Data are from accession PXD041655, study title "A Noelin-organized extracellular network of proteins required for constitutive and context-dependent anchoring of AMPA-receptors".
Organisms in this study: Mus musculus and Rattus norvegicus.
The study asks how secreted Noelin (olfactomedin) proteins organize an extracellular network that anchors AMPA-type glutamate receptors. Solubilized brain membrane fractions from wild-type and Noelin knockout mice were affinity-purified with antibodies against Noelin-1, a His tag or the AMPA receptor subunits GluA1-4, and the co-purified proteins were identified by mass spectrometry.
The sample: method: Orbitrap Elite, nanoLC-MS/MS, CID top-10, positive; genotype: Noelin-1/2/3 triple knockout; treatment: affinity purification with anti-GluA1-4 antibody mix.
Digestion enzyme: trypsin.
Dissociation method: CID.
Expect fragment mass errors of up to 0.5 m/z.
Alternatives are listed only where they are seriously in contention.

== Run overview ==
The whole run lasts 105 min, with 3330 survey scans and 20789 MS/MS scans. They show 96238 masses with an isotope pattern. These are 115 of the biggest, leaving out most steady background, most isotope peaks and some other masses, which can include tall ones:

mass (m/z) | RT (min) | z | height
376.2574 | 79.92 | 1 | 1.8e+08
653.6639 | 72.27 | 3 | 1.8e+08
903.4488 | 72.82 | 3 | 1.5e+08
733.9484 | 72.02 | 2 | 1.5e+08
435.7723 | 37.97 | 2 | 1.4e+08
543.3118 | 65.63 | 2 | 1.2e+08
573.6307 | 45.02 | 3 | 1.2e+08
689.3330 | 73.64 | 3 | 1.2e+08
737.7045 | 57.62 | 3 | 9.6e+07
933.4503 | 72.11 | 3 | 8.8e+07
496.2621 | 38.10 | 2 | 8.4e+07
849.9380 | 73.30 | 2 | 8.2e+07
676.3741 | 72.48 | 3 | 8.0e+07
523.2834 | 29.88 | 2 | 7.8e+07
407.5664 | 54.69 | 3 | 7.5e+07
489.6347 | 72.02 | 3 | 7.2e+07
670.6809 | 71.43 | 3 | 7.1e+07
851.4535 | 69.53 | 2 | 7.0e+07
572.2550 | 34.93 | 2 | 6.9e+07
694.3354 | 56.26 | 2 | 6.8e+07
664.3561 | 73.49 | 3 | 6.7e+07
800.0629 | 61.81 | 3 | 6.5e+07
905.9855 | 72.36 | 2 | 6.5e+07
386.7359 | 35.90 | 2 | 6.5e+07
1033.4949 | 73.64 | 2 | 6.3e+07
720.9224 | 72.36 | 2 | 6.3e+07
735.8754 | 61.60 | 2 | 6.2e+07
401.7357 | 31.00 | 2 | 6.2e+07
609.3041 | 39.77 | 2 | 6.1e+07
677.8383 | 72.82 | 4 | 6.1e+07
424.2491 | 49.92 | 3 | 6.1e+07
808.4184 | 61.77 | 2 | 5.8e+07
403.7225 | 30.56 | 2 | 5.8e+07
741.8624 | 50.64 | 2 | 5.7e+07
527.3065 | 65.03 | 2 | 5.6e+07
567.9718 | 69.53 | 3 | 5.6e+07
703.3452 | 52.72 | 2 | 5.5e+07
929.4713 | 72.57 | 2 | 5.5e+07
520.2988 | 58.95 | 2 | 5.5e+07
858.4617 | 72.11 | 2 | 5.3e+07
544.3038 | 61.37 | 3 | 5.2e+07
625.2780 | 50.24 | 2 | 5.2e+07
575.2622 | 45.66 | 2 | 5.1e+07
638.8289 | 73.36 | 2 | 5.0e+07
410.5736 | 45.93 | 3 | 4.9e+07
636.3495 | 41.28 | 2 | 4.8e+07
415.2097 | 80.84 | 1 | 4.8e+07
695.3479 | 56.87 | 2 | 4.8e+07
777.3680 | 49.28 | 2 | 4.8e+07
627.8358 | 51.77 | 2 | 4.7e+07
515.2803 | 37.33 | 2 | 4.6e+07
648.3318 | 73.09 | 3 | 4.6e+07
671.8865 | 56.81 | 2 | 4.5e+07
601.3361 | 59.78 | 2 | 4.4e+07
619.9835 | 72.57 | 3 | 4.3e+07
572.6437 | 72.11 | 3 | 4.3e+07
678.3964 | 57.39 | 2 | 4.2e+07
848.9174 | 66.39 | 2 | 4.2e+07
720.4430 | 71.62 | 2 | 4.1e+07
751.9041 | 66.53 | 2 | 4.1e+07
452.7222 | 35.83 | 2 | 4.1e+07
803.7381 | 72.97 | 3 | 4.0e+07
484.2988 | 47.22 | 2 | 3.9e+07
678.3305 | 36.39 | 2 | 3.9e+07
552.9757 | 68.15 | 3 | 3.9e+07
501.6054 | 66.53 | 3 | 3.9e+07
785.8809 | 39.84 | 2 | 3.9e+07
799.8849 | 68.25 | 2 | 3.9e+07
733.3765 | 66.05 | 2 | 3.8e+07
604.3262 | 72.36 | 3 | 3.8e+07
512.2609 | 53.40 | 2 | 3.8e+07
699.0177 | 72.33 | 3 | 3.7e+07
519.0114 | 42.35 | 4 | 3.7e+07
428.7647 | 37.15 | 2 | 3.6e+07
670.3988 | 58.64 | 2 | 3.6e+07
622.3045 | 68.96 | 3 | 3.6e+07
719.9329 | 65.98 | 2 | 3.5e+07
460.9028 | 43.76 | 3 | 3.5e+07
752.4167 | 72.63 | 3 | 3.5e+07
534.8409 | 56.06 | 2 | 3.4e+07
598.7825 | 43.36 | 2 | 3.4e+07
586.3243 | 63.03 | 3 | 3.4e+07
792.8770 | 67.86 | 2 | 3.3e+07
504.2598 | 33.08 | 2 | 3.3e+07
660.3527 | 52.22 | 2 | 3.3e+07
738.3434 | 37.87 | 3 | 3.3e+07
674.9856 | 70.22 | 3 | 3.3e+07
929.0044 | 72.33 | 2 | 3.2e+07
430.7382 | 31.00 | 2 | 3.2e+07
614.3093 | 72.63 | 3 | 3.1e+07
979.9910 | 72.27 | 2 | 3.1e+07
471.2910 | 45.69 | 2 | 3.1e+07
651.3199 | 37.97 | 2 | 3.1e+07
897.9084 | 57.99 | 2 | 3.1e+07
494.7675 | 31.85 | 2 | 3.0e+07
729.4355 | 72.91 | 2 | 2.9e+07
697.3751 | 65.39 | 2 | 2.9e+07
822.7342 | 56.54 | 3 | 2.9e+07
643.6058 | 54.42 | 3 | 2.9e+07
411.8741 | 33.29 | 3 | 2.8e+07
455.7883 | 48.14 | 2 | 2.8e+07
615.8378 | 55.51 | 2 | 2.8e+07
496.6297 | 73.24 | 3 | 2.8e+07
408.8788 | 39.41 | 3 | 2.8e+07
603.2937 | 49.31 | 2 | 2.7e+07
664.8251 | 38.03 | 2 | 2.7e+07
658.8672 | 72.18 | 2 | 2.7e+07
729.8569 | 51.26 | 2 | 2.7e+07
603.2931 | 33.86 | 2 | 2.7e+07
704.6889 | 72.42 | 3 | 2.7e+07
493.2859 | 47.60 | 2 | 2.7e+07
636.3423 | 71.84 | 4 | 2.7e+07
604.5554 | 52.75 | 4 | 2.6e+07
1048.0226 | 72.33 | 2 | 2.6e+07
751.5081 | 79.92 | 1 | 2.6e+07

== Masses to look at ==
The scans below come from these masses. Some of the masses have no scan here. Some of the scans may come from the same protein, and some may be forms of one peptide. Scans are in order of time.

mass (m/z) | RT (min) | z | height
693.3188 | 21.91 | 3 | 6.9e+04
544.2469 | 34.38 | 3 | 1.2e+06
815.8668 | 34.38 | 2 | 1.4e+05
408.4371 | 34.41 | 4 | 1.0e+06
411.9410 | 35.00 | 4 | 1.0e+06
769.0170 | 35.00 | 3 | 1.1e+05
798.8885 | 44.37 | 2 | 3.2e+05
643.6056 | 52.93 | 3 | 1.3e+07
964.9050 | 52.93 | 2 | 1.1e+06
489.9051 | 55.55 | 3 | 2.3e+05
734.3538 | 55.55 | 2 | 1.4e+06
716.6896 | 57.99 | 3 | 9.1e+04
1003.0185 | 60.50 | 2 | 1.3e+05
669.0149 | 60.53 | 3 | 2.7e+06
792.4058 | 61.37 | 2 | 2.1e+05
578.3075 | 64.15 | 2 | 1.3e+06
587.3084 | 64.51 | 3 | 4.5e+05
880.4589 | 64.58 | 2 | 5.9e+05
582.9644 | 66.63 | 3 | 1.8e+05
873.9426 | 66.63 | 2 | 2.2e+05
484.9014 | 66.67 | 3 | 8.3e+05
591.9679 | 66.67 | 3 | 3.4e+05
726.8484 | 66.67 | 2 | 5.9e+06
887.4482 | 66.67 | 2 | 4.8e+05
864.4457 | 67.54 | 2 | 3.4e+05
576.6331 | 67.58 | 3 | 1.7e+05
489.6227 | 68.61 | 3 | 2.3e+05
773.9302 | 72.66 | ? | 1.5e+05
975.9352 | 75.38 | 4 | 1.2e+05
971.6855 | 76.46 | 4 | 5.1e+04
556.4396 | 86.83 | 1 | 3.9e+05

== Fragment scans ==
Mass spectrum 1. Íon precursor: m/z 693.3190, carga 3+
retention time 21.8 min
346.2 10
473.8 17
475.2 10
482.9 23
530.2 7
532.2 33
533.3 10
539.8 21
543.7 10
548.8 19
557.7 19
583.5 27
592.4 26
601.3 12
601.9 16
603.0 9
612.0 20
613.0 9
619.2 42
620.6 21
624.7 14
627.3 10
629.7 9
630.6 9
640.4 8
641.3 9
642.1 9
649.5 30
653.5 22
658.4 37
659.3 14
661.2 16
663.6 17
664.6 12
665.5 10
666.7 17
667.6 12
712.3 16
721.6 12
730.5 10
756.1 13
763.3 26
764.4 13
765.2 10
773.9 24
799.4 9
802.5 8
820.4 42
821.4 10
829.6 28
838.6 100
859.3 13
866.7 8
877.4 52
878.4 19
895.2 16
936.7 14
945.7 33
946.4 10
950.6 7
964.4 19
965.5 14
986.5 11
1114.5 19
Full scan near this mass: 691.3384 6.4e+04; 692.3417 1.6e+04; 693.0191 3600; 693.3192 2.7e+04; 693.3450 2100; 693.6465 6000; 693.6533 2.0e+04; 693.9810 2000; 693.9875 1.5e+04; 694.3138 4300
Assigned peaks: {"y3": 346.2, "y4": 475.2, "y5": 532.2, "y6": 619.2, "y8": 763.3, "y9": 820.4, "y10": 877.4, "y11": 964.4, "y11²⁺": 482.9, "y17²⁺": 712.3, "y19²⁺": 838.6, "y21²⁺": 945.7, "b10": 986.5, "b12": 1114.5, "b12²⁺": 557.7, "b14²⁺": 629.7, "b15²⁺": 658.4, "b17²⁺": 730.5, "b18²⁺": 773.9, "b19²⁺": 802.5, "y10-H2O": 859.3, "b13-H2O²⁺": 592.4, "b15-H2O²⁺": 649.5, "b13²⁺ or y6-H2O": 601.3, "y5 13C": 533.3, "y8 13C": 764.4, "y9 13C": 821.4, "y10 13C": 878.4, "y11 13C": 965.5}
Peptide matches:
  TSTLPRN[Deamidated]SGAGASGGSGSGENGR - likely
  TSTLPR[Deamidated]NSGAGASGGSGSGENGR - long shot
Too few site-determining ions to place the modification firmly.
From: Glutamate receptor 1 (Gria1, P23818)

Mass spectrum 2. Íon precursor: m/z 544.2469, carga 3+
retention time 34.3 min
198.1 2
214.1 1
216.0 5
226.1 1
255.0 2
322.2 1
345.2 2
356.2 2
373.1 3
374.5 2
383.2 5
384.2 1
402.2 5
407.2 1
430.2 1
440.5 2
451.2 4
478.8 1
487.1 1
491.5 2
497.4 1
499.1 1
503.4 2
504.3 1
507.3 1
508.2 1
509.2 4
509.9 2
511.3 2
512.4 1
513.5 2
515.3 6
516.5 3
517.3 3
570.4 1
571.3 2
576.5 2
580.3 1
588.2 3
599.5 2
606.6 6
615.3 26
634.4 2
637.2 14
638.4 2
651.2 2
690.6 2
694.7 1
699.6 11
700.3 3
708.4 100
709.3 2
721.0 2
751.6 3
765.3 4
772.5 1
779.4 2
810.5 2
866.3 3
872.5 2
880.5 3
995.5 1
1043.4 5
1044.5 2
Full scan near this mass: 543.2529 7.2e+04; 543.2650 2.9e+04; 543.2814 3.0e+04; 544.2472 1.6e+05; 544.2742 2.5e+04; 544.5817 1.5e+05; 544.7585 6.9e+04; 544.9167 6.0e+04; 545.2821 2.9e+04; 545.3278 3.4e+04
Assigned peaks: {"y4": 451.2, "y6": 637.2, "y7": 765.3, "y7²⁺": 383.2, "y8": 880.5, "y9": 1043.4, "y10²⁺": 615.3, "y11²⁺": 708.4, "b3": 402.2, "b4": 588.2, "b6": 866.3, "b8-H2O²⁺": 517.3, "b11²⁺ or y11-H2O²⁺": 699.6, "y6 13C": 638.4, "y9 13C": 1044.5}
Peptide matches:
  SKWWYDKGEC[Carbamidomethyl]GSK - near certain
From: Glutamate receptor 1 (Gria1, P23818)

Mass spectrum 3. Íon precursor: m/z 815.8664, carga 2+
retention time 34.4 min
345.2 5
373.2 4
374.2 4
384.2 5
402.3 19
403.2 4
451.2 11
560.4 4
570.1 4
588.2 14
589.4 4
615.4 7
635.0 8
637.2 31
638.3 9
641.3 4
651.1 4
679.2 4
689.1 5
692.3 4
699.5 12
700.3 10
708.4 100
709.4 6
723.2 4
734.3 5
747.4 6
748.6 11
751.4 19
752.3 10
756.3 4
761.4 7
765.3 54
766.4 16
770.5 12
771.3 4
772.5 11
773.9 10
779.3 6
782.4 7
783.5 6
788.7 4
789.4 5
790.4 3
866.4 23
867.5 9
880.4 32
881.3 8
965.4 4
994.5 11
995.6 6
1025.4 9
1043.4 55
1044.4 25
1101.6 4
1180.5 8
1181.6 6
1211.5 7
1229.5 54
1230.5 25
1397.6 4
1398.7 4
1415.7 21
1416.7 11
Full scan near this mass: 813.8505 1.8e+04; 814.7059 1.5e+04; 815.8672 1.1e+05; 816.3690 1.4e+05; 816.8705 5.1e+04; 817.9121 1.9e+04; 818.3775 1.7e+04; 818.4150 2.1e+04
Same neutral mass as scan 2, in a different charge state and at about the same time. Shared peaks include scan 2's b6, y4, y6, y7, y8, y9, y10²⁺ and y11²⁺.
Assigned peaks: {"y4": 451.2, "y6": 637.2, "y7": 765.3, "y8": 880.4, "y9": 1043.4, "y10": 1229.5, "y10²⁺": 615.4, "y11": 1415.7, "y11²⁺": 708.4, "y12²⁺": 772.5, "b3": 402.3, "b4": 588.2, "b5": 751.4, "b6": 866.4, "b7": 994.5, "b9": 1180.5, "y7-H2O": 747.4, "y9-H2O": 1025.4, "y10-H2O": 1211.5, "b3-H2O": 384.2, "b5-NH3": 734.3, "a4": 560.4, "b11²⁺ or y11-H2O²⁺": 699.5, "b3 13C": 403.2, "b4 13C": 589.4, "y6 13C": 638.3, "b5 13C": 752.3, "y7 13C": 766.4, "b6 13C": 867.5, "y8 13C": 881.3, "b7 13C": 995.6, "y9 13C": 1044.4, "b9 13C": 1181.6, "y10 13C": 1230.5, "y11 13C": 1416.7}
Peptide matches:
  SKWWYDKGEC[Carbamidomethyl]GSK - near certain
From: Glutamate receptor 1 (Gria1, P23818)

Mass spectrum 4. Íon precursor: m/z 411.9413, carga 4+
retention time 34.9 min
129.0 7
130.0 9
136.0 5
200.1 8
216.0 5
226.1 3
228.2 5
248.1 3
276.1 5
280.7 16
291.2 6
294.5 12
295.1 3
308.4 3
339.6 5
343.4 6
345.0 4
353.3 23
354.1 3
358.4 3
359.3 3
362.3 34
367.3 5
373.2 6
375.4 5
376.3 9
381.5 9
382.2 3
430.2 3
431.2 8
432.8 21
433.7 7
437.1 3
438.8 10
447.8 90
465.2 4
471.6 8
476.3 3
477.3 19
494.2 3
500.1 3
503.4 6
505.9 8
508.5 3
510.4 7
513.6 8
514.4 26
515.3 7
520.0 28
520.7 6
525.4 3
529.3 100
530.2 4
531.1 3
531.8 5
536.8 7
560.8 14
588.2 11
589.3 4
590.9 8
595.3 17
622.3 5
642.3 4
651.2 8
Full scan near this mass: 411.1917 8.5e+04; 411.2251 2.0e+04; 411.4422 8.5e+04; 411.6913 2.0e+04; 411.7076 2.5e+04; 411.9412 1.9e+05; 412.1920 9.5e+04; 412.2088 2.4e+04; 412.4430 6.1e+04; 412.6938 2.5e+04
Compared with scan 2, the neutral mass is about 14.02 Da heavier. Shared peaks include that scan's b4. Moved by the same mass: that scan's y4 to 465.2, y6 to 651.2.
Assigned peaks: {"y3": 291.2, "y4": 465.2, "y6": 651.2, "y8²⁺": 447.8, "y9²⁺": 529.3, "y9³⁺": 353.3, "y11³⁺": 477.3, "b4": 588.2, "b5²⁺": 376.3, "b9²⁺": 590.9, "y1-NH3": 130.0, "y8-H2O²⁺": 438.8, "b4 13C": 589.3}
Peptide matches:
  SKWWYDKGEC[Propionamide]GSK - likely
From: Glutamate receptor 1 (Gria1, P23818), if the peptide is right

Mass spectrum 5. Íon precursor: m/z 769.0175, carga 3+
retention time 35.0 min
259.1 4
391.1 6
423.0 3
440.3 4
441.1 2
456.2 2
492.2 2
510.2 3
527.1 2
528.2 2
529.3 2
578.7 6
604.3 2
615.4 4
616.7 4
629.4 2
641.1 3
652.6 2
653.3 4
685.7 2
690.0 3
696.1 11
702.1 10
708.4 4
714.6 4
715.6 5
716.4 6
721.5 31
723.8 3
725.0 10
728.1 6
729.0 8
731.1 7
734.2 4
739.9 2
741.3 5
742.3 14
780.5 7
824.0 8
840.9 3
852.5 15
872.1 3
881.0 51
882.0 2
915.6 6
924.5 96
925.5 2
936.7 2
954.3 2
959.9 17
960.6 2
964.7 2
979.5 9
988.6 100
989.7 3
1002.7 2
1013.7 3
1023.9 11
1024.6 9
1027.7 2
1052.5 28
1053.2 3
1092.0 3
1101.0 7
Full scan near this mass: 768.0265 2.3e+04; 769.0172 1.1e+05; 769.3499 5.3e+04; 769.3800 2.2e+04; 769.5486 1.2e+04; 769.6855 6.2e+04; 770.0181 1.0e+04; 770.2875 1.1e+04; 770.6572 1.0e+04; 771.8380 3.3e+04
Assigned peaks: {"y3": 391.1, "y6": 721.5, "y13²⁺": 708.4, "y15²⁺": 780.5, "y16²⁺": 824.0, "y17²⁺": 852.5, "y18²⁺": 881.0, "y19²⁺": 924.5, "y20²⁺": 959.9, "y21²⁺": 988.6, "y22²⁺": 1023.9, "y23²⁺": 1052.5, "y23³⁺": 702.1, "b3": 259.1, "y21-H2O²⁺": 979.5, "y23-H2O³⁺": 696.1}
Peptide matches:
  NSGAGASGGSGSGEN[Ammonia-loss]GRVVSQDFPK - toss-up
  NSGAGASGGSGSGENGRVVSQ[Ammonia-loss]DFPK - long shot
Too few site-determining ions to place the modification firmly.
From: Glutamate receptor 1 (Gria1, P23818), if the peptide is right

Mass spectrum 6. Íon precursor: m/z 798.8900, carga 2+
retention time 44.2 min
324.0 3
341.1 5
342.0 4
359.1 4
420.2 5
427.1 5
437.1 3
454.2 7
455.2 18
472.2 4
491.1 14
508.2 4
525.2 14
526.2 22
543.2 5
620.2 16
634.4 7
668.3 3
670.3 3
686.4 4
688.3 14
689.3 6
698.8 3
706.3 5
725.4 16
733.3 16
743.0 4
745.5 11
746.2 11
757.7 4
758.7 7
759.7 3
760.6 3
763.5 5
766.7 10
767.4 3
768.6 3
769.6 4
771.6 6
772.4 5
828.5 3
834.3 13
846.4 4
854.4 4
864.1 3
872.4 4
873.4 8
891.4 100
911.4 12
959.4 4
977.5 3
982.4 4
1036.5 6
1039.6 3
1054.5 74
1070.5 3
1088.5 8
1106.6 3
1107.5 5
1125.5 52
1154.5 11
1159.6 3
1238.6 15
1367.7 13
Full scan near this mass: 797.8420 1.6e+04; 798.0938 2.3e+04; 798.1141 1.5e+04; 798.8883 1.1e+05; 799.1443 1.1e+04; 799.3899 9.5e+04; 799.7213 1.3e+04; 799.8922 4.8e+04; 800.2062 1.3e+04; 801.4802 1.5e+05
Assigned peaks: {"y4": 420.2, "y5": 491.1, "y6": 620.2, "y7": 733.3, "y8": 834.3, "y9": 891.4, "y10": 1054.5, "y11": 1125.5, "y12": 1238.6, "y13": 1367.7, "b3": 359.1, "b4": 472.2, "b5": 543.2, "b6": 706.3, "b9": 977.5, "b10": 1106.6, "y9-H2O": 873.4, "y10-H2O": 1036.5, "y11-H2O": 1107.5, "b3-H2O": 341.1, "b4-H2O": 454.2, "b4-NH3": 455.2, "b5-H2O": 525.2, "b5-NH3": 526.2, "b6-H2O": 688.3, "b7-NH3": 746.2, "b8-H2O": 846.4, "b9-H2O": 959.4, "b10-H2O": 1088.5, "b11-H2O": 1159.6}
Peptide matches:
  QTEIAYGTLEAGS[Formyl]TK - toss-up
  QTEIAYGTLEAGST[Formyl]K - long shot
Too few site-determining ions to place the modification firmly.
From: Glutamate receptor 1 (Gria1, P23818)

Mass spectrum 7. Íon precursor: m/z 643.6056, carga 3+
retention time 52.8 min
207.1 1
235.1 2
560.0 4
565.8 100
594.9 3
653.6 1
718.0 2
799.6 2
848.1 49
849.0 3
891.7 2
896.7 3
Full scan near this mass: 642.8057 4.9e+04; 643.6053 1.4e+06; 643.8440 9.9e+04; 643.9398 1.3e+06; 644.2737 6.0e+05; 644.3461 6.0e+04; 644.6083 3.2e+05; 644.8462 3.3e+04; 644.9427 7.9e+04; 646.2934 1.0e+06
Assigned peaks: {"y11²⁺": 718.0, "y12²⁺": 799.6, "y13²⁺": 848.1, "y13³⁺": 565.8, "y14²⁺": 891.7, "y14³⁺": 594.9, "b2": 235.1, "a2": 207.1}
Peptide matches:
  FSPYEWHSEEFEEGR - near certain
From: Glutamate receptor 1 (Gria1, P23818)

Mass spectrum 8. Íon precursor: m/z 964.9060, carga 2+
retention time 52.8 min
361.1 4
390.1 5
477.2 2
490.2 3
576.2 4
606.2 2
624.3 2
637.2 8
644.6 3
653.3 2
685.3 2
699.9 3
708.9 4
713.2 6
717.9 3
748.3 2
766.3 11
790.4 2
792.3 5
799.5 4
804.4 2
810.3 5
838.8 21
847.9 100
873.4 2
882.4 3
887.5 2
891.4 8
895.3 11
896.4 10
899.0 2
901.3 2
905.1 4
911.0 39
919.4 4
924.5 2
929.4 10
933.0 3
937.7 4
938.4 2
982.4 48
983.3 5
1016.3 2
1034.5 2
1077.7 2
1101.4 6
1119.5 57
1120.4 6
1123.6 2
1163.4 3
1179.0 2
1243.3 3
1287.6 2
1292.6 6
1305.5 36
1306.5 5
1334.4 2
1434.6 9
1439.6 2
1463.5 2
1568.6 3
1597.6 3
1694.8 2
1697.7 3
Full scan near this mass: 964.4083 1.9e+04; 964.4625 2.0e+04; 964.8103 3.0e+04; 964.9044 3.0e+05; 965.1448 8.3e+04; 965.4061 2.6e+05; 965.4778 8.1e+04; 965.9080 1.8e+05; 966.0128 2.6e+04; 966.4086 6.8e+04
The same neutral mass as scan 7, at another charge and at about the same time. Shared peaks include that scan's y11²⁺, y12²⁺, y13²⁺ and y14²⁺.
Assigned peaks: {"y3": 361.1, "y4": 490.2, "y5": 637.2, "y6": 766.3, "y7": 895.3, "y8": 982.4, "y9": 1119.5, "y10": 1305.5, "y11": 1434.6, "y11²⁺": 717.9, "y12": 1597.6, "y12²⁺": 799.5, "y13": 1694.8, "y13²⁺": 847.9, "y14²⁺": 891.4, "b5": 624.3, "b6": 810.3, "b8": 1034.5, "b9": 1163.4, "b10": 1292.6, "b11": 1439.6, "b12": 1568.6, "b13": 1697.7, "y6-H2O": 748.3, "y9-H2O": 1101.4, "y10-H2O": 1287.6, "y13-H2O²⁺": 838.8, "y14-H2O²⁺": 882.4, "b4-H2O": 477.2, "b5-H2O": 606.2, "b6-H2O": 792.3, "b7-H2O": 929.4, "a7": 919.4, "y8 13C": 983.3, "y9 13C": 1120.4, "y10 13C": 1306.5}
Peptide matches:
  FSPYEWHSEEFEEGR - near certain
From: Glutamate receptor 1 (Gria1, P23818)

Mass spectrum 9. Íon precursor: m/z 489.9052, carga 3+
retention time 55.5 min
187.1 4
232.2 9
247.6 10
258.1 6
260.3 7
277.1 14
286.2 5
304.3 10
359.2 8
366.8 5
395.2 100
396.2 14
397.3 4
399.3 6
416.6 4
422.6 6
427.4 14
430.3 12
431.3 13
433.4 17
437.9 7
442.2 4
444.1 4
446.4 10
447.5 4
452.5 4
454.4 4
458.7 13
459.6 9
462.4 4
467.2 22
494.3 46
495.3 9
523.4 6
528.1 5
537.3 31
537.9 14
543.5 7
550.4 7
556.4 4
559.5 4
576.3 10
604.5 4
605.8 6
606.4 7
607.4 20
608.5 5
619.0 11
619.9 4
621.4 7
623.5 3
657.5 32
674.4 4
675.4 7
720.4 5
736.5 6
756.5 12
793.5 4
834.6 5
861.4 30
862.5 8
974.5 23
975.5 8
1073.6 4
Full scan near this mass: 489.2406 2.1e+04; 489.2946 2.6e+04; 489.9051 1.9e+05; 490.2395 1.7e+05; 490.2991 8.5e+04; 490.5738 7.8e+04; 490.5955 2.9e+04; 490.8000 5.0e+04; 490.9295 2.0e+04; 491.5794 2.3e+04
Assigned peaks: {"y2": 232.2, "y3": 395.2, "y4": 494.3, "y4²⁺": 247.6, "y5": 607.4, "y5²⁺": 304.3, "y6": 736.5, "y7": 793.5, "y11²⁺": 605.8, "b2": 258.1, "b5": 576.3, "b6": 675.4, "b7²⁺": 366.8, "b8": 861.4, "b8²⁺": 431.3, "b9": 974.5, "b10": 1073.6, "b10²⁺": 537.3, "b11²⁺": 619.0, "y3 13C": 396.2, "y4 13C": 495.3, "y5 13C": 608.5, "b8 13C": 862.5, "b9 13C": 975.5}
Peptide matches:
  AWNGM[Oxidation]VGELVYGR - near certain
From: Glutamate receptor 1 (Gria1, P23818)

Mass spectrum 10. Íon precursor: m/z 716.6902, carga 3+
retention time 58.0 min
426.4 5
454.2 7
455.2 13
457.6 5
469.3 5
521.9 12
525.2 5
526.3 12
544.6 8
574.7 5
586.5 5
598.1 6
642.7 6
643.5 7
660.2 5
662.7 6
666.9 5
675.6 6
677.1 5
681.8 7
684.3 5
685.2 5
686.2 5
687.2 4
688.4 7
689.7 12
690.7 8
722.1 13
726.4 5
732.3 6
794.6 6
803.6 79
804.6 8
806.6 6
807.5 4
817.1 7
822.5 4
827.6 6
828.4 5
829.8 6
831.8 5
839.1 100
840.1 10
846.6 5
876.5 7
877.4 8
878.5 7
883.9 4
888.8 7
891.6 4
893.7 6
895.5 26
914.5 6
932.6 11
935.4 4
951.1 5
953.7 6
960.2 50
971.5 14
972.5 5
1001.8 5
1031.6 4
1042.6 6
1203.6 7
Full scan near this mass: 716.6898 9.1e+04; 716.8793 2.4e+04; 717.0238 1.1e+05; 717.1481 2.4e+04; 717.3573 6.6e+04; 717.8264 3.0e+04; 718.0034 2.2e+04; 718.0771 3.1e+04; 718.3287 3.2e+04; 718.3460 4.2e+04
Assigned peaks: {"y3": 469.3, "y5": 726.4, "y7": 914.5, "y8": 971.5, "y9": 1042.6, "y9²⁺": 521.9, "y13²⁺": 722.1, "y14²⁺": 803.6, "y15²⁺": 839.1, "y16²⁺": 895.5, "y17²⁺": 960.2, "b4-NH3": 455.2, "b5-H2O": 525.2, "b5-NH3": 526.3, "b6-H2O": 688.4, "y8 13C": 972.5}
Peptide matches:
  QTEIAYGTLEAGSTKEFFR - near certain
From: Glutamate receptor 1 (Gria1, P23818)

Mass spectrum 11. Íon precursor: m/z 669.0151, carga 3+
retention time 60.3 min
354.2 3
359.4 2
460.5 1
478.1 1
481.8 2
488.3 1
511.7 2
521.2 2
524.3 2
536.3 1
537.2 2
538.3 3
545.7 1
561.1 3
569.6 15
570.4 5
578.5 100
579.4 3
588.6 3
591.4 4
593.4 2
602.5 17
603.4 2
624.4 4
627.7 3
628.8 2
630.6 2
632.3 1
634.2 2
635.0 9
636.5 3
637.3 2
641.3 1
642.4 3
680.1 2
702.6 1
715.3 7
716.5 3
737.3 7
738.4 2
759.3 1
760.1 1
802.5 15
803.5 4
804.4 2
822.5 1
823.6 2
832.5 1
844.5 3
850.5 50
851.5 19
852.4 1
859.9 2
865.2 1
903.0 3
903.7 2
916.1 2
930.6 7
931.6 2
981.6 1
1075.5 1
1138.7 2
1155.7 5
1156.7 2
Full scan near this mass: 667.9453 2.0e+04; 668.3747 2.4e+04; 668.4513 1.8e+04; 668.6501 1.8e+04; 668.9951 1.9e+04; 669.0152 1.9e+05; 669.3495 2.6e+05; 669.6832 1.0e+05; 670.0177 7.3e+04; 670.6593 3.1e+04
Assigned peaks: {"y6": 715.3, "y7": 802.5, "y8": 930.6, "y10": 1155.7, "y10²⁺": 578.5, "y11²⁺": 635.0, "b5": 624.4, "b6": 737.3, "b7": 850.5, "b9²⁺": 538.3, "y10-H2O²⁺": 569.6, "y5 or b10²⁺": 602.5, "y6 13C": 716.5, "b6 13C": 738.4, "y7 13C": 803.5, "b7 13C": 851.5, "y8 13C": 931.6, "y10 13C": 1156.7}
Peptide matches:
  MKGFC[Carbamidomethyl]LIPQQSINEAIR - near certain
From: Glutamate receptor 1 (Gria1, P23818)

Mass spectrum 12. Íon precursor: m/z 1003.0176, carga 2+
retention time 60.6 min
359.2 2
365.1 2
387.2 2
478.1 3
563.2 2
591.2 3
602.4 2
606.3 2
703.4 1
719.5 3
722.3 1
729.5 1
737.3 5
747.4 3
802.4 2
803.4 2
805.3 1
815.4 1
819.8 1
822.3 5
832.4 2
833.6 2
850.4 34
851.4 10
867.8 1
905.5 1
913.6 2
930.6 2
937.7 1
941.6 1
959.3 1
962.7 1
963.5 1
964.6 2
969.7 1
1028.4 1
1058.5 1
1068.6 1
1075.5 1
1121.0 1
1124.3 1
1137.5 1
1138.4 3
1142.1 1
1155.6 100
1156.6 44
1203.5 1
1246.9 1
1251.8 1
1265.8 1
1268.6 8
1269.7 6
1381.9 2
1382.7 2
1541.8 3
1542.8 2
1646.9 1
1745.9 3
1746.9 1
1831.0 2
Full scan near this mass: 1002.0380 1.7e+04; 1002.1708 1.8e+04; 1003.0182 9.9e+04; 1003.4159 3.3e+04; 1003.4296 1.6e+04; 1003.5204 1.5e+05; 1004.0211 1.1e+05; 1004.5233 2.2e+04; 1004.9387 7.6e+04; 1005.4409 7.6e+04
The same neutral mass as scan 11, at another charge and at about the same time. The peaks in common include scan 11's b6, b7, y7 and y10.
Assigned peaks: {"y3": 359.2, "y7": 802.4, "y10": 1155.6, "y11": 1268.6, "y13": 1541.8, "y15": 1745.9, "b6": 737.3, "b7": 850.4, "b9": 1075.5, "y10-NH3": 1138.4, "b5-H2O": 606.3, "b6-H2O": 719.5, "b7-H2O": 832.4, "b7-NH3": 833.6, "a7": 822.3, "b7 13C": 851.4, "y10 13C": 1156.6, "y11 13C": 1269.7, "y13 13C": 1542.8, "y15 13C": 1746.9}
Peptide matches:
  MKGFC[Carbamidomethyl]LIPQQSINEAIR - near certain
From: Glutamate receptor 1 (Gria1, P23818)

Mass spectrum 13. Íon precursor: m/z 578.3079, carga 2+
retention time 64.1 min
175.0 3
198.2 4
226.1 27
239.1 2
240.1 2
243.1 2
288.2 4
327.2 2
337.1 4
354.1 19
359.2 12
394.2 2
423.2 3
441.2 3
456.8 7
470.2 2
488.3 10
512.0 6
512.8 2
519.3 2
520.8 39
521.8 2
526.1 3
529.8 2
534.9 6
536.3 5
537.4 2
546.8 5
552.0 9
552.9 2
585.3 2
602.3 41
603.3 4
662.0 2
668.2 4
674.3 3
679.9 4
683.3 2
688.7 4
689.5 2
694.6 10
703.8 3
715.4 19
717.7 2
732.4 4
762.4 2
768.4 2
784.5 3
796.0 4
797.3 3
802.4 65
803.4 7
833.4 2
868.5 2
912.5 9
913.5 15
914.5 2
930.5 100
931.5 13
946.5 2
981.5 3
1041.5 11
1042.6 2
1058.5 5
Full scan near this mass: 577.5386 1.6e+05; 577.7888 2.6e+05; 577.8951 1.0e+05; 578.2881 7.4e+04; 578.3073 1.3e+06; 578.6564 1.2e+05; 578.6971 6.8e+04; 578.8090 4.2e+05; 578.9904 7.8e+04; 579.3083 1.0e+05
Compared with scan 12, the neutral mass is about 849.42 Da lighter. Shared peaks include that scan's y3 and y7. Shifted by that mass: scan 12's b9 to 226.1 (b2 here).
Assigned peaks: {"y1": 175.0, "y2": 288.2, "y3": 359.2, "y4": 488.3, "y5": 602.3, "y6": 715.4, "y7": 802.4, "y8": 930.5, "y9": 1058.5, "y9²⁺": 529.8, "b2": 226.1, "b3": 354.1, "b4": 441.2, "b7": 797.3, "b8": 868.5, "b9": 981.5, "y5-NH3": 585.3, "y7-H2O": 784.5, "y8-H2O": 912.5, "y8-NH3": 913.5, "y9-NH3": 1041.5, "y9-H2O²⁺": 520.8, "b3-NH3": 337.1, "b4-H2O": 423.2, "b5-H2O": 536.3, "a2": 198.2, "y5 13C": 603.3, "y7 13C": 803.4, "y8-NH3 13C": 914.5, "y8 13C": 931.5, "y9-NH3 13C": 1042.6}
Peptide matches:
  PQQSINEAIR - near certain
From: Glutamate receptor 1 (Gria1, P23818)

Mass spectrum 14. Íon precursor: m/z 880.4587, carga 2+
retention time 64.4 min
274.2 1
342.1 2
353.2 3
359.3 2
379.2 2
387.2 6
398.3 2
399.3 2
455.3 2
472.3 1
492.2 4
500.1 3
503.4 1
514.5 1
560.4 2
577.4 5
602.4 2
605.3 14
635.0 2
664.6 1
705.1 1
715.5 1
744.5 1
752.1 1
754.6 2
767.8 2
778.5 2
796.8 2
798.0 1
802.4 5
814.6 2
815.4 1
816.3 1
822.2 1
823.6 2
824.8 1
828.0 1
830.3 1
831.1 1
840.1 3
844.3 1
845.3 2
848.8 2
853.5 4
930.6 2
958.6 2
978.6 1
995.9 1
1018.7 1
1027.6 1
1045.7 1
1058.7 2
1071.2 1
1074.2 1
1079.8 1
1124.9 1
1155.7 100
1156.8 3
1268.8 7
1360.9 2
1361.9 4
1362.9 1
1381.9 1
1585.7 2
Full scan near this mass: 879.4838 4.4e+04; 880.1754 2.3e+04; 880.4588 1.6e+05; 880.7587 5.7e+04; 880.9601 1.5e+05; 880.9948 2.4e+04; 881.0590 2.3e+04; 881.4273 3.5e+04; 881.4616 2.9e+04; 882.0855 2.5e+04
Compared with scan 12, the neutral mass is about 245.12 Da lighter. The peaks in common include that scan's y10 and y11. Shifted by that mass: scan 12's b6 to 492.2 (b4 here), b7 to 605.3 (b5 here).
Assigned peaks: {"y10": 1155.7, "y11": 1268.8, "b3": 379.2, "b4": 492.2, "b5": 605.3, "b14": 1585.7, "y3-NH3": 342.1, "a5": 577.4, "y10 13C": 1156.8}
Peptide matches:
  GFC[Propionamide]LIPQQSINEAIR - likely
From: Glutamate receptor 1 (Gria1, P23818), if the peptide is right

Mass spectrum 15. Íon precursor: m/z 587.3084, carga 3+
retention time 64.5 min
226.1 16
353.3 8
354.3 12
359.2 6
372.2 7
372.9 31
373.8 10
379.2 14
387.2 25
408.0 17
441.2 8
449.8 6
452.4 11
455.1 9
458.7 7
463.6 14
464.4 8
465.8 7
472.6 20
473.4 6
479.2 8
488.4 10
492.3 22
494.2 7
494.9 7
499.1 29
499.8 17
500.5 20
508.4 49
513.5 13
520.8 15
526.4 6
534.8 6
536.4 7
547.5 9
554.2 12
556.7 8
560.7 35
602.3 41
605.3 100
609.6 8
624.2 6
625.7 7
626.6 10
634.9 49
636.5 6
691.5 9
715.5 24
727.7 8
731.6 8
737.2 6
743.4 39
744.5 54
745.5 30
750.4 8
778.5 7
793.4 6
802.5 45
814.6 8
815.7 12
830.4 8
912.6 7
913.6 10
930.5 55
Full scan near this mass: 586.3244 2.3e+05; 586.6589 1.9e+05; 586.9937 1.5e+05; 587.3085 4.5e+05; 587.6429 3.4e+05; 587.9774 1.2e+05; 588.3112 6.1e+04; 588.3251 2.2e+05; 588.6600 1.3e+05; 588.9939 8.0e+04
Relative to scan 12, the neutral mass is about 245.12 Da lighter. Shared peaks include that scan's y3 and y7. Moved by the same mass: that scan's b6 to 492.3 (b4 here), b7 to 605.3 (b5 here), b9 to 830.4 (b7 here).
Assigned peaks: {"y3": 359.2, "y4": 488.4, "y5": 602.3, "y6": 715.5, "y7": 802.5, "y8": 930.5, "y8²⁺": 465.8, "y11²⁺": 634.9, "y12²⁺": 691.5, "y13²⁺": 778.5, "b3": 379.2, "b4": 492.3, "b5": 605.3, "b7": 830.4, "b14²⁺": 793.4, "y8-H2O": 912.6, "y9-H2O²⁺": 520.8}
Peptide matches:
  GFC[Propionamide]LIPQQSINEAIR - very likely
From: Glutamate receptor 1 (Gria1, P23818)

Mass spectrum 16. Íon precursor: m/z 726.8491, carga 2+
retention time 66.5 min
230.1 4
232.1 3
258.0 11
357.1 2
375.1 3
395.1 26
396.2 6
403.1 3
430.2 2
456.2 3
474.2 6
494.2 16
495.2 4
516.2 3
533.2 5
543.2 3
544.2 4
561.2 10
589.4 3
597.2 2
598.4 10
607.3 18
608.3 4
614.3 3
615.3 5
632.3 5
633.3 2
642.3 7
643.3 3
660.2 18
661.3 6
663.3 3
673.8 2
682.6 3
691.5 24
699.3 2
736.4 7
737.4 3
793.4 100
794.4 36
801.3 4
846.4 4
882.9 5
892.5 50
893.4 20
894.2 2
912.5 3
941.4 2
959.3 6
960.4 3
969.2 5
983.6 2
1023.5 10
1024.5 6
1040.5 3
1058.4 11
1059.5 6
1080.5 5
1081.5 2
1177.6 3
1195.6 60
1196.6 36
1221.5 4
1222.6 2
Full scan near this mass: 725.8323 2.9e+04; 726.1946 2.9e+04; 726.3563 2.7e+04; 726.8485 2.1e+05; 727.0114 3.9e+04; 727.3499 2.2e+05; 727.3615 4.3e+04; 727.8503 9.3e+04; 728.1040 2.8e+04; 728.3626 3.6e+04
Against scan 9, the neutral mass is about 15.01 Da lighter. The peaks in common include that scan's b2, y2, y3, y4, y5, y6 and y7. Moved by the same mass: scan 9's b5 to 561.2, b6 to 660.2, b8 to 846.4, b9 to 959.3, b10 to 1058.4.
Assigned peaks: {"y2": 232.1, "y3": 395.1, "y4": 494.2, "y5": 607.3, "y6": 736.4, "y7": 793.4, "y8": 892.5, "y9": 1023.5, "y10": 1080.5, "y11": 1195.6, "y11²⁺": 598.4, "y12²⁺": 691.5, "b2": 258.0, "b4": 430.2, "b5": 561.2, "b6": 660.2, "b8": 846.4, "b9": 959.3, "b10": 1058.4, "b11": 1221.5, "y11-H2O": 1177.6, "b5-H2O": 543.2, "b5-NH3": 544.2, "b6-H2O": 642.3, "b7-H2O": 699.3, "b9-H2O": 941.4, "b10-H2O": 1040.5, "a2": 230.1, "a5": 533.2, "a6": 632.3, "y3 13C": 396.2, "y4 13C": 495.2, "y5 13C": 608.3, "b6 13C": 661.3, "y6 13C": 737.4, "y7 13C": 794.4, "y8 13C": 893.4, "b9 13C": 960.4, "y9 13C": 1024.5, "b10 13C": 1059.5, "y10 13C": 1081.5, "y11 13C": 1196.6, "b11 13C": 1222.6}
Peptide matches:
  AWN[Deamidated]GMVGELVYGR - near certain
From: Glutamate receptor 1 (Gria1, P23818)

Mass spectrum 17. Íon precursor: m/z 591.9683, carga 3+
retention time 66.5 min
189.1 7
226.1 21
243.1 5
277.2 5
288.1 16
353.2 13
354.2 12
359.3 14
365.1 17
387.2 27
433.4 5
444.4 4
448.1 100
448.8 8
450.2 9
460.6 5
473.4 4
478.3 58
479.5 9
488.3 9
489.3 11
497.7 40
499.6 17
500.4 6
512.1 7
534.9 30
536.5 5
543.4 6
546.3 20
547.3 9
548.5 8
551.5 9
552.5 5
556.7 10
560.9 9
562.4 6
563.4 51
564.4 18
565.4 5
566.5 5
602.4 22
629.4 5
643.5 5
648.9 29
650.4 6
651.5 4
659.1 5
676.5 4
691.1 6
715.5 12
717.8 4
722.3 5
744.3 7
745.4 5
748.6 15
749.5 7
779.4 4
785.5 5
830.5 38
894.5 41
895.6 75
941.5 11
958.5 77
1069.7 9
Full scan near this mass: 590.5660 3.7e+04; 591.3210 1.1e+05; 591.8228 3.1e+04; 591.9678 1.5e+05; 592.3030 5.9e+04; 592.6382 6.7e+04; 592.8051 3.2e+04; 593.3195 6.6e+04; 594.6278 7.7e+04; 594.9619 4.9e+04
Relative to scan 15, the neutral mass is about 13.98 Da heavier. Shared peaks include scan 15's y3, y4, y5 and y6. Moved by the same mass, divided by the ion's charge: that scan's y13²⁺ to 785.5.
Assigned peaks: {"y2": 288.1, "y3": 359.3, "y4": 488.3, "y5": 602.4, "y6": 715.5, "y7": 830.5, "y8": 958.5, "y11²⁺": 648.9, "y13²⁺": 785.5, "b3": 365.1, "b4": 478.3, "y8-NH3": 941.5, "y9-H2O²⁺": 534.9, "a4": 450.2, "a5": 563.4}
Peptide matches:
  GFC[Carbamidomethyl]LIPQQS[Formyl]INEAIR - very likely
From: Glutamate receptor 1 (Gria1, P23818)

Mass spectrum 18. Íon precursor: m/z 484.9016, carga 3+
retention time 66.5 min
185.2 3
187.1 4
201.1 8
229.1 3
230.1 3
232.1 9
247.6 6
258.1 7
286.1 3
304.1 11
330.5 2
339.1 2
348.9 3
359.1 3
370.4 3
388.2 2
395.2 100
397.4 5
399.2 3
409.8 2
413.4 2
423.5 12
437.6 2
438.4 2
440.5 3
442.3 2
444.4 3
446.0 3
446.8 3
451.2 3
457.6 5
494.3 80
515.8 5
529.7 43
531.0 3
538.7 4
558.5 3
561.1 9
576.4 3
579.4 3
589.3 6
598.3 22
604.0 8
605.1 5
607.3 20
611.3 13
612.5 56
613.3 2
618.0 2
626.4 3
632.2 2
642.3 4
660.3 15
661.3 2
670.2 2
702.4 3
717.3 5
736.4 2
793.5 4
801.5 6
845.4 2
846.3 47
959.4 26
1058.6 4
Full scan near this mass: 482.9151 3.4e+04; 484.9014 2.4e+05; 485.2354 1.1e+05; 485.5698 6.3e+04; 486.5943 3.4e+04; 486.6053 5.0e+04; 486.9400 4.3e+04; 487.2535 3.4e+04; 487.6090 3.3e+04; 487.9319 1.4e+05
Same neutral mass as scan 16, in a different charge state and at about the same time. Shared peaks include scan 16's b10, y2, y3, y4, y5, y6, y7 and y11²⁺.
Assigned peaks: {"y2": 232.1, "y3": 395.2, "y4": 494.3, "y5": 607.3, "y5²⁺": 304.1, "y6": 736.4, "y7": 793.5, "y7²⁺": 397.4, "y11²⁺": 598.3, "b2": 258.1, "b5": 561.1, "b6": 660.3, "b7": 717.3, "b8": 846.3, "b8²⁺": 423.5, "b9": 959.4, "b10": 1058.6, "b10²⁺": 529.7, "b11²⁺": 611.3, "b6 13C": 661.3}
Peptide matches:
  AWN[Deamidated]GMVGELVYGR - very likely
From: Glutamate receptor 1 (Gria1, P23818)

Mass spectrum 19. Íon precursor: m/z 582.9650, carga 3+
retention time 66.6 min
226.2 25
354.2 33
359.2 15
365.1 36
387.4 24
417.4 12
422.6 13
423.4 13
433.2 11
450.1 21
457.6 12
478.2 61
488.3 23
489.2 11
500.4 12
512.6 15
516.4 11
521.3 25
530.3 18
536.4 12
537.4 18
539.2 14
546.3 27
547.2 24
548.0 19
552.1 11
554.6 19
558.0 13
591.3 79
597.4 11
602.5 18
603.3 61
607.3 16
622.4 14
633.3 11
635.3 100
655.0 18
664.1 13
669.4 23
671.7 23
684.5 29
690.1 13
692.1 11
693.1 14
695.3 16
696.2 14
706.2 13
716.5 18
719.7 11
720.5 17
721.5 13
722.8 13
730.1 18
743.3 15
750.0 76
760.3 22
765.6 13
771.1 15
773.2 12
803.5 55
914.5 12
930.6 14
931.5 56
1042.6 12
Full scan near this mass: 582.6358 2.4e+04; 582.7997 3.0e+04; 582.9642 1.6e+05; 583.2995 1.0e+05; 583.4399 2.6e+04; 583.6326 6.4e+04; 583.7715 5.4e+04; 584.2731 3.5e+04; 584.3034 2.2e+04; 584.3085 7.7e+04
Relative to scan 15, this peptide measures about 13.03 Da lighter. The peaks in common include that scan's y3, y4 and y11²⁺.
Assigned peaks: {"y3": 359.2, "y4": 488.3, "y5": 603.3, "y6": 716.5, "y7": 803.5, "y8": 931.5, "y9²⁺": 530.3, "y11²⁺": 635.3, "y12²⁺": 692.1, "b3": 365.1, "b4": 478.2, "b5": 591.3, "b9²⁺": 516.4, "y8-NH3": 914.5, "y9-NH3": 1042.6}
Peptide matches:
  GFC[Carbamidomethyl]LIPQQSIN[Deamidated]EAIR - near certain
From: Glutamate receptor 1 (Gria1, P23818)

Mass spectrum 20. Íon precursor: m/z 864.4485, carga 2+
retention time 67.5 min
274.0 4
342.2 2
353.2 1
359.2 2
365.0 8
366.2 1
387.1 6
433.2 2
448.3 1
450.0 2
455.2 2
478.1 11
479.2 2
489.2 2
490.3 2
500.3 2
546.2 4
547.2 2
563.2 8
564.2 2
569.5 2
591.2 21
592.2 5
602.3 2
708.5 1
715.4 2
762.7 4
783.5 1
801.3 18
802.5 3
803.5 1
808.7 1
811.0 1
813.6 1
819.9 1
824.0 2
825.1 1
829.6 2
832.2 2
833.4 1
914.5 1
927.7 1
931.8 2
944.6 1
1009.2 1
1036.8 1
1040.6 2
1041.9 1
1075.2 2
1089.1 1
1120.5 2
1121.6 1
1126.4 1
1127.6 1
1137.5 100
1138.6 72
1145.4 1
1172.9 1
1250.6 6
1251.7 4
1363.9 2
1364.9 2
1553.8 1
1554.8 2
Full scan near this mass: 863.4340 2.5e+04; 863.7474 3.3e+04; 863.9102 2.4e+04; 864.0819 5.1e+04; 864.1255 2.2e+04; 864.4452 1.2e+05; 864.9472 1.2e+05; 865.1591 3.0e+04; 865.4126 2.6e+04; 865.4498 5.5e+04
Against scan 19, this peptide measures about 18.99 Da lighter. Recurring here: scan 19's b3, b4, b5 and y3.
Assigned peaks: {"y3": 359.2, "y5": 602.3, "y10": 1137.5, "y10²⁺": 569.5, "y11": 1250.6, "b3": 365.0, "b4": 478.1, "b5": 591.2, "y3-NH3": 342.2, "a5": 563.2, "b3 13C": 366.2, "b4 13C": 479.2, "b5 13C": 592.2, "y10 13C": 1138.6, "y11 13C": 1251.7}
Peptide matches:
  GFC[Carbamidomethyl]LIPQQS[Dehydrated]INEAIR - very likely
From: Glutamate receptor 1 (Gria1, P23818)

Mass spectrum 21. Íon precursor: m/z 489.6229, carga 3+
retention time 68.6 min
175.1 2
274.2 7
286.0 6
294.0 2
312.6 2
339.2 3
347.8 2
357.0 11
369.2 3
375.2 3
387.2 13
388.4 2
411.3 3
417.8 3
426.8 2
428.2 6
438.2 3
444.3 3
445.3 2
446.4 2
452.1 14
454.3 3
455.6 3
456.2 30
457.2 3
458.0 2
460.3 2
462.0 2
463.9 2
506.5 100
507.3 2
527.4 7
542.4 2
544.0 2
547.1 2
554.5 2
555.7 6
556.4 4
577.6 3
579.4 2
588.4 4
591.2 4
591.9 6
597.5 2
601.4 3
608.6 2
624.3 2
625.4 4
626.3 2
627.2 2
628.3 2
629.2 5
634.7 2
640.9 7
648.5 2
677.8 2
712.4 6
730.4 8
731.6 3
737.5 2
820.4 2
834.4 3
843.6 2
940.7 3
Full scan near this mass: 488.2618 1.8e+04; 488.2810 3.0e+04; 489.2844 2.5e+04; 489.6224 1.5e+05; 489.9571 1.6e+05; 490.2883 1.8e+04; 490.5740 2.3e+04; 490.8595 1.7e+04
Assigned peaks: {"y1": 175.1, "y2": 274.2, "y3": 387.2, "y6": 730.4, "y7": 843.6, "y8": 940.7, "y9²⁺": 506.5, "y12²⁺": 640.9, "b3": 286.0, "b4": 357.0, "b5": 456.2, "b6": 527.4, "b7": 624.3, "b8": 737.5, "y6-H2O": 712.4, "b4-H2O": 339.2, "b5-H2O": 438.2, "b9-H2O": 820.4, "y3 13C": 388.4, "b5 13C": 457.2, "y6 13C": 731.6}
Peptide matches:
  ADVAVAPLTIT[Formyl]LVR - likely
  ADVAVAPLT[Formyl]ITLVR - long shot
Too few site-determining ions to place the modification firmly.
From: Glutamate receptor 1 (Gria1, P23818)

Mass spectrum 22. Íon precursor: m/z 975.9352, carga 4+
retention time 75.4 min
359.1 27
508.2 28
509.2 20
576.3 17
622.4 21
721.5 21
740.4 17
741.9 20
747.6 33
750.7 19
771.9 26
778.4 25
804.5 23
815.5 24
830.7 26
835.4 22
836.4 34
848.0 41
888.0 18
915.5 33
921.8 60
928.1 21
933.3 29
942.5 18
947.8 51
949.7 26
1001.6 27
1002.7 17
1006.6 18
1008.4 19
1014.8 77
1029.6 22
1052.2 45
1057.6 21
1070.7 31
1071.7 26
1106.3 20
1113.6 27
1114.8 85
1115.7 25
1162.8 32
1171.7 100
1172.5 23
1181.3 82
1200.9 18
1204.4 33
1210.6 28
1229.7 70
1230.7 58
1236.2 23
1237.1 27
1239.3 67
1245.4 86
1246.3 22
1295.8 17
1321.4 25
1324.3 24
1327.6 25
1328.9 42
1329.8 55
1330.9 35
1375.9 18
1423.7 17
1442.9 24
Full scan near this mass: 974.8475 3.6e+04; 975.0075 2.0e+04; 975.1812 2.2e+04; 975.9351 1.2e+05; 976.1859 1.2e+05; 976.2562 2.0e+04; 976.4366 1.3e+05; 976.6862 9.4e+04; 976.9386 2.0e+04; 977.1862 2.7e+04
Assigned peaks: {"y3": 359.1, "y6": 747.6, "y7": 804.5, "y13²⁺": 741.9, "y17²⁺": 1008.4, "y21²⁺": 1239.3, "y22²⁺": 1295.8, "y23²⁺": 1324.3, "b10": 1106.3, "b13": 1423.7, "a8": 835.4}
Peptide matches:
  DQTTSDQSNEFGIFNSLWFSLGAFM[Oxidation]QQGC[Carbamidomethyl]DISPR with an M+1 precursor - very likely
From: Glutamate receptor 1 (Gria1, P23818)

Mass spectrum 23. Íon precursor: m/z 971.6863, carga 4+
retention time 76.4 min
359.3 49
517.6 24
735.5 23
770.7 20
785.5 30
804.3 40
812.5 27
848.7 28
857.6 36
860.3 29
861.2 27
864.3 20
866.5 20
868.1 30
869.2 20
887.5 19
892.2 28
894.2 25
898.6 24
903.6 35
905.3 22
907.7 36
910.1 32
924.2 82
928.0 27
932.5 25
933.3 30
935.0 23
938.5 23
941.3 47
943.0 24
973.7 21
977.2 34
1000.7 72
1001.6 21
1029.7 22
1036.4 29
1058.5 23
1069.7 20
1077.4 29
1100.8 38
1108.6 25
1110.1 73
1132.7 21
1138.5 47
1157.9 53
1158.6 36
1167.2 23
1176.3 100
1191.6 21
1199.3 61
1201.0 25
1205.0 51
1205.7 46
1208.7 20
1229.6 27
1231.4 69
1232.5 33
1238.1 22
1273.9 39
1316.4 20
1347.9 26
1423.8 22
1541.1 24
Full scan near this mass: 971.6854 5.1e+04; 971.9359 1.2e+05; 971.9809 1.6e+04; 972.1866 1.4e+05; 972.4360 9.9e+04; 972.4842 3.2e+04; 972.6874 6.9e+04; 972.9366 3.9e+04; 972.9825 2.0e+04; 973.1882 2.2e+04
Assigned peaks: {"y3": 359.3, "y7": 804.3, "y8": 932.5, "y10": 1191.6, "y16²⁺": 907.7, "y17²⁺": 1000.7, "y19²⁺": 1100.8, "y20²⁺": 1157.9, "y21²⁺": 1231.4, "y23²⁺": 1316.4, "b9": 977.2, "b17²⁺": 943.0, "b18²⁺": 1036.4, "b22²⁺": 1238.1, "b23²⁺": 1273.9, "b27²⁺": 1541.1}
Peptide matches:
  DQTTSDQSNEFGIFNSLWFSLGAFMQQGC[Carbamidomethyl]DISPR - very likely
From: Glutamate receptor 1 (Gria1, P23818)

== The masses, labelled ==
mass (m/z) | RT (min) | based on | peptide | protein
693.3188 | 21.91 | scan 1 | TSTLPRN[Deamidated]SGAGASGGSGSGENGR (site uncertain) | Gria1
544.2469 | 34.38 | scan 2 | SKWWYDKGEC[Carbamidomethyl]GSK | Gria1
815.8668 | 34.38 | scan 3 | SKWWYDKGEC[Carbamidomethyl]GSK | Gria1
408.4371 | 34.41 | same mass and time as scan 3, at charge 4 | SKWWYDKGEC[Carbamidomethyl]GSK | Gria1
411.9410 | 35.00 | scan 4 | SKWWYDKGEC[Propionamide]GSK (uncertain) | Gria1, if the peptide is right
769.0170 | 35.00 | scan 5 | NSGAGASGGSGSGEN[Ammonia-loss]GRVVSQDFPK (uncertain) | Gria1, if the peptide is right
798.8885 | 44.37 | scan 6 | QTEIAYGTLEAGS[Formyl]TK (site uncertain) | Gria1
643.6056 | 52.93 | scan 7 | FSPYEWHSEEFEEGR | Gria1
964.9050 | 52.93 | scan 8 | FSPYEWHSEEFEEGR | Gria1
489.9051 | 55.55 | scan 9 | AWNGM[Oxidation]VGELVYGR | Gria1
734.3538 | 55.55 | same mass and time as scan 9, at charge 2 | AWNGM[Oxidation]VGELVYGR | Gria1
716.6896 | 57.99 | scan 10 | QTEIAYGTLEAGSTKEFFR | Gria1
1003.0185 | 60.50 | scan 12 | MKGFC[Carbamidomethyl]LIPQQSINEAIR | Gria1
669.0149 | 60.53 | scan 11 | MKGFC[Carbamidomethyl]LIPQQSINEAIR | Gria1
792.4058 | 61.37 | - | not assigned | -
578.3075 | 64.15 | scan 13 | PQQSINEAIR | Gria1
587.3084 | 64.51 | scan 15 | GFC[Propionamide]LIPQQSINEAIR | Gria1
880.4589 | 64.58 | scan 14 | GFC[Propionamide]LIPQQSINEAIR (uncertain) | Gria1, if the peptide is right
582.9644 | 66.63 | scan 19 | GFC[Carbamidomethyl]LIPQQSIN[Deamidated]EAIR | Gria1
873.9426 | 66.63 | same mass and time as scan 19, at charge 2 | GFC[Carbamidomethyl]LIPQQSIN[Deamidated]EAIR | Gria1
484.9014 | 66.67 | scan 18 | AWN[Deamidated]GMVGELVYGR | Gria1
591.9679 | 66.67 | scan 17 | GFC[Carbamidomethyl]LIPQQS[Formyl]INEAIR | Gria1
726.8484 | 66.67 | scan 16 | AWN[Deamidated]GMVGELVYGR | Gria1
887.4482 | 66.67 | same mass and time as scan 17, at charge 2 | GFC[Carbamidomethyl]LIPQQS[Formyl]INEAIR | Gria1
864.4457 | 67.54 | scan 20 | GFC[Carbamidomethyl]LIPQQS[Dehydrated]INEAIR | Gria1
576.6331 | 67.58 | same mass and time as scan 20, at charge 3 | GFC[Carbamidomethyl]LIPQQS[Dehydrated]INEAIR | Gria1
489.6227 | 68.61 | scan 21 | ADVAVAPLTIT[Formyl]LVR (site uncertain) | Gria1
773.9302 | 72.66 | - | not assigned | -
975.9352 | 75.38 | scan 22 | DQTTSDQSNEFGIFNSLWFSLGAFM[Oxidation]QQGC[Carbamidomethyl]DISPR with an M+1 precursor | Gria1
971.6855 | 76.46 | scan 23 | DQTTSDQSNEFGIFNSLWFSLGAFMQQGC[Carbamidomethyl]DISPR | Gria1
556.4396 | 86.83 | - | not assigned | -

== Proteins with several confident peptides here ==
- Scans 1, 2, 3, 6, 7, 8, 9, 10, 11, 12, 13, 15, 16, 17, 18, 19, 20, 21, 22 and 23: 11 peptides of Glutamate receptor 1 (Gria1, P23818). These scans cover residues 473-499, 560-608, 656-674, 778-790 and 839-878 of its 907 residues. Scans 4, 5 and 14 may belong here too.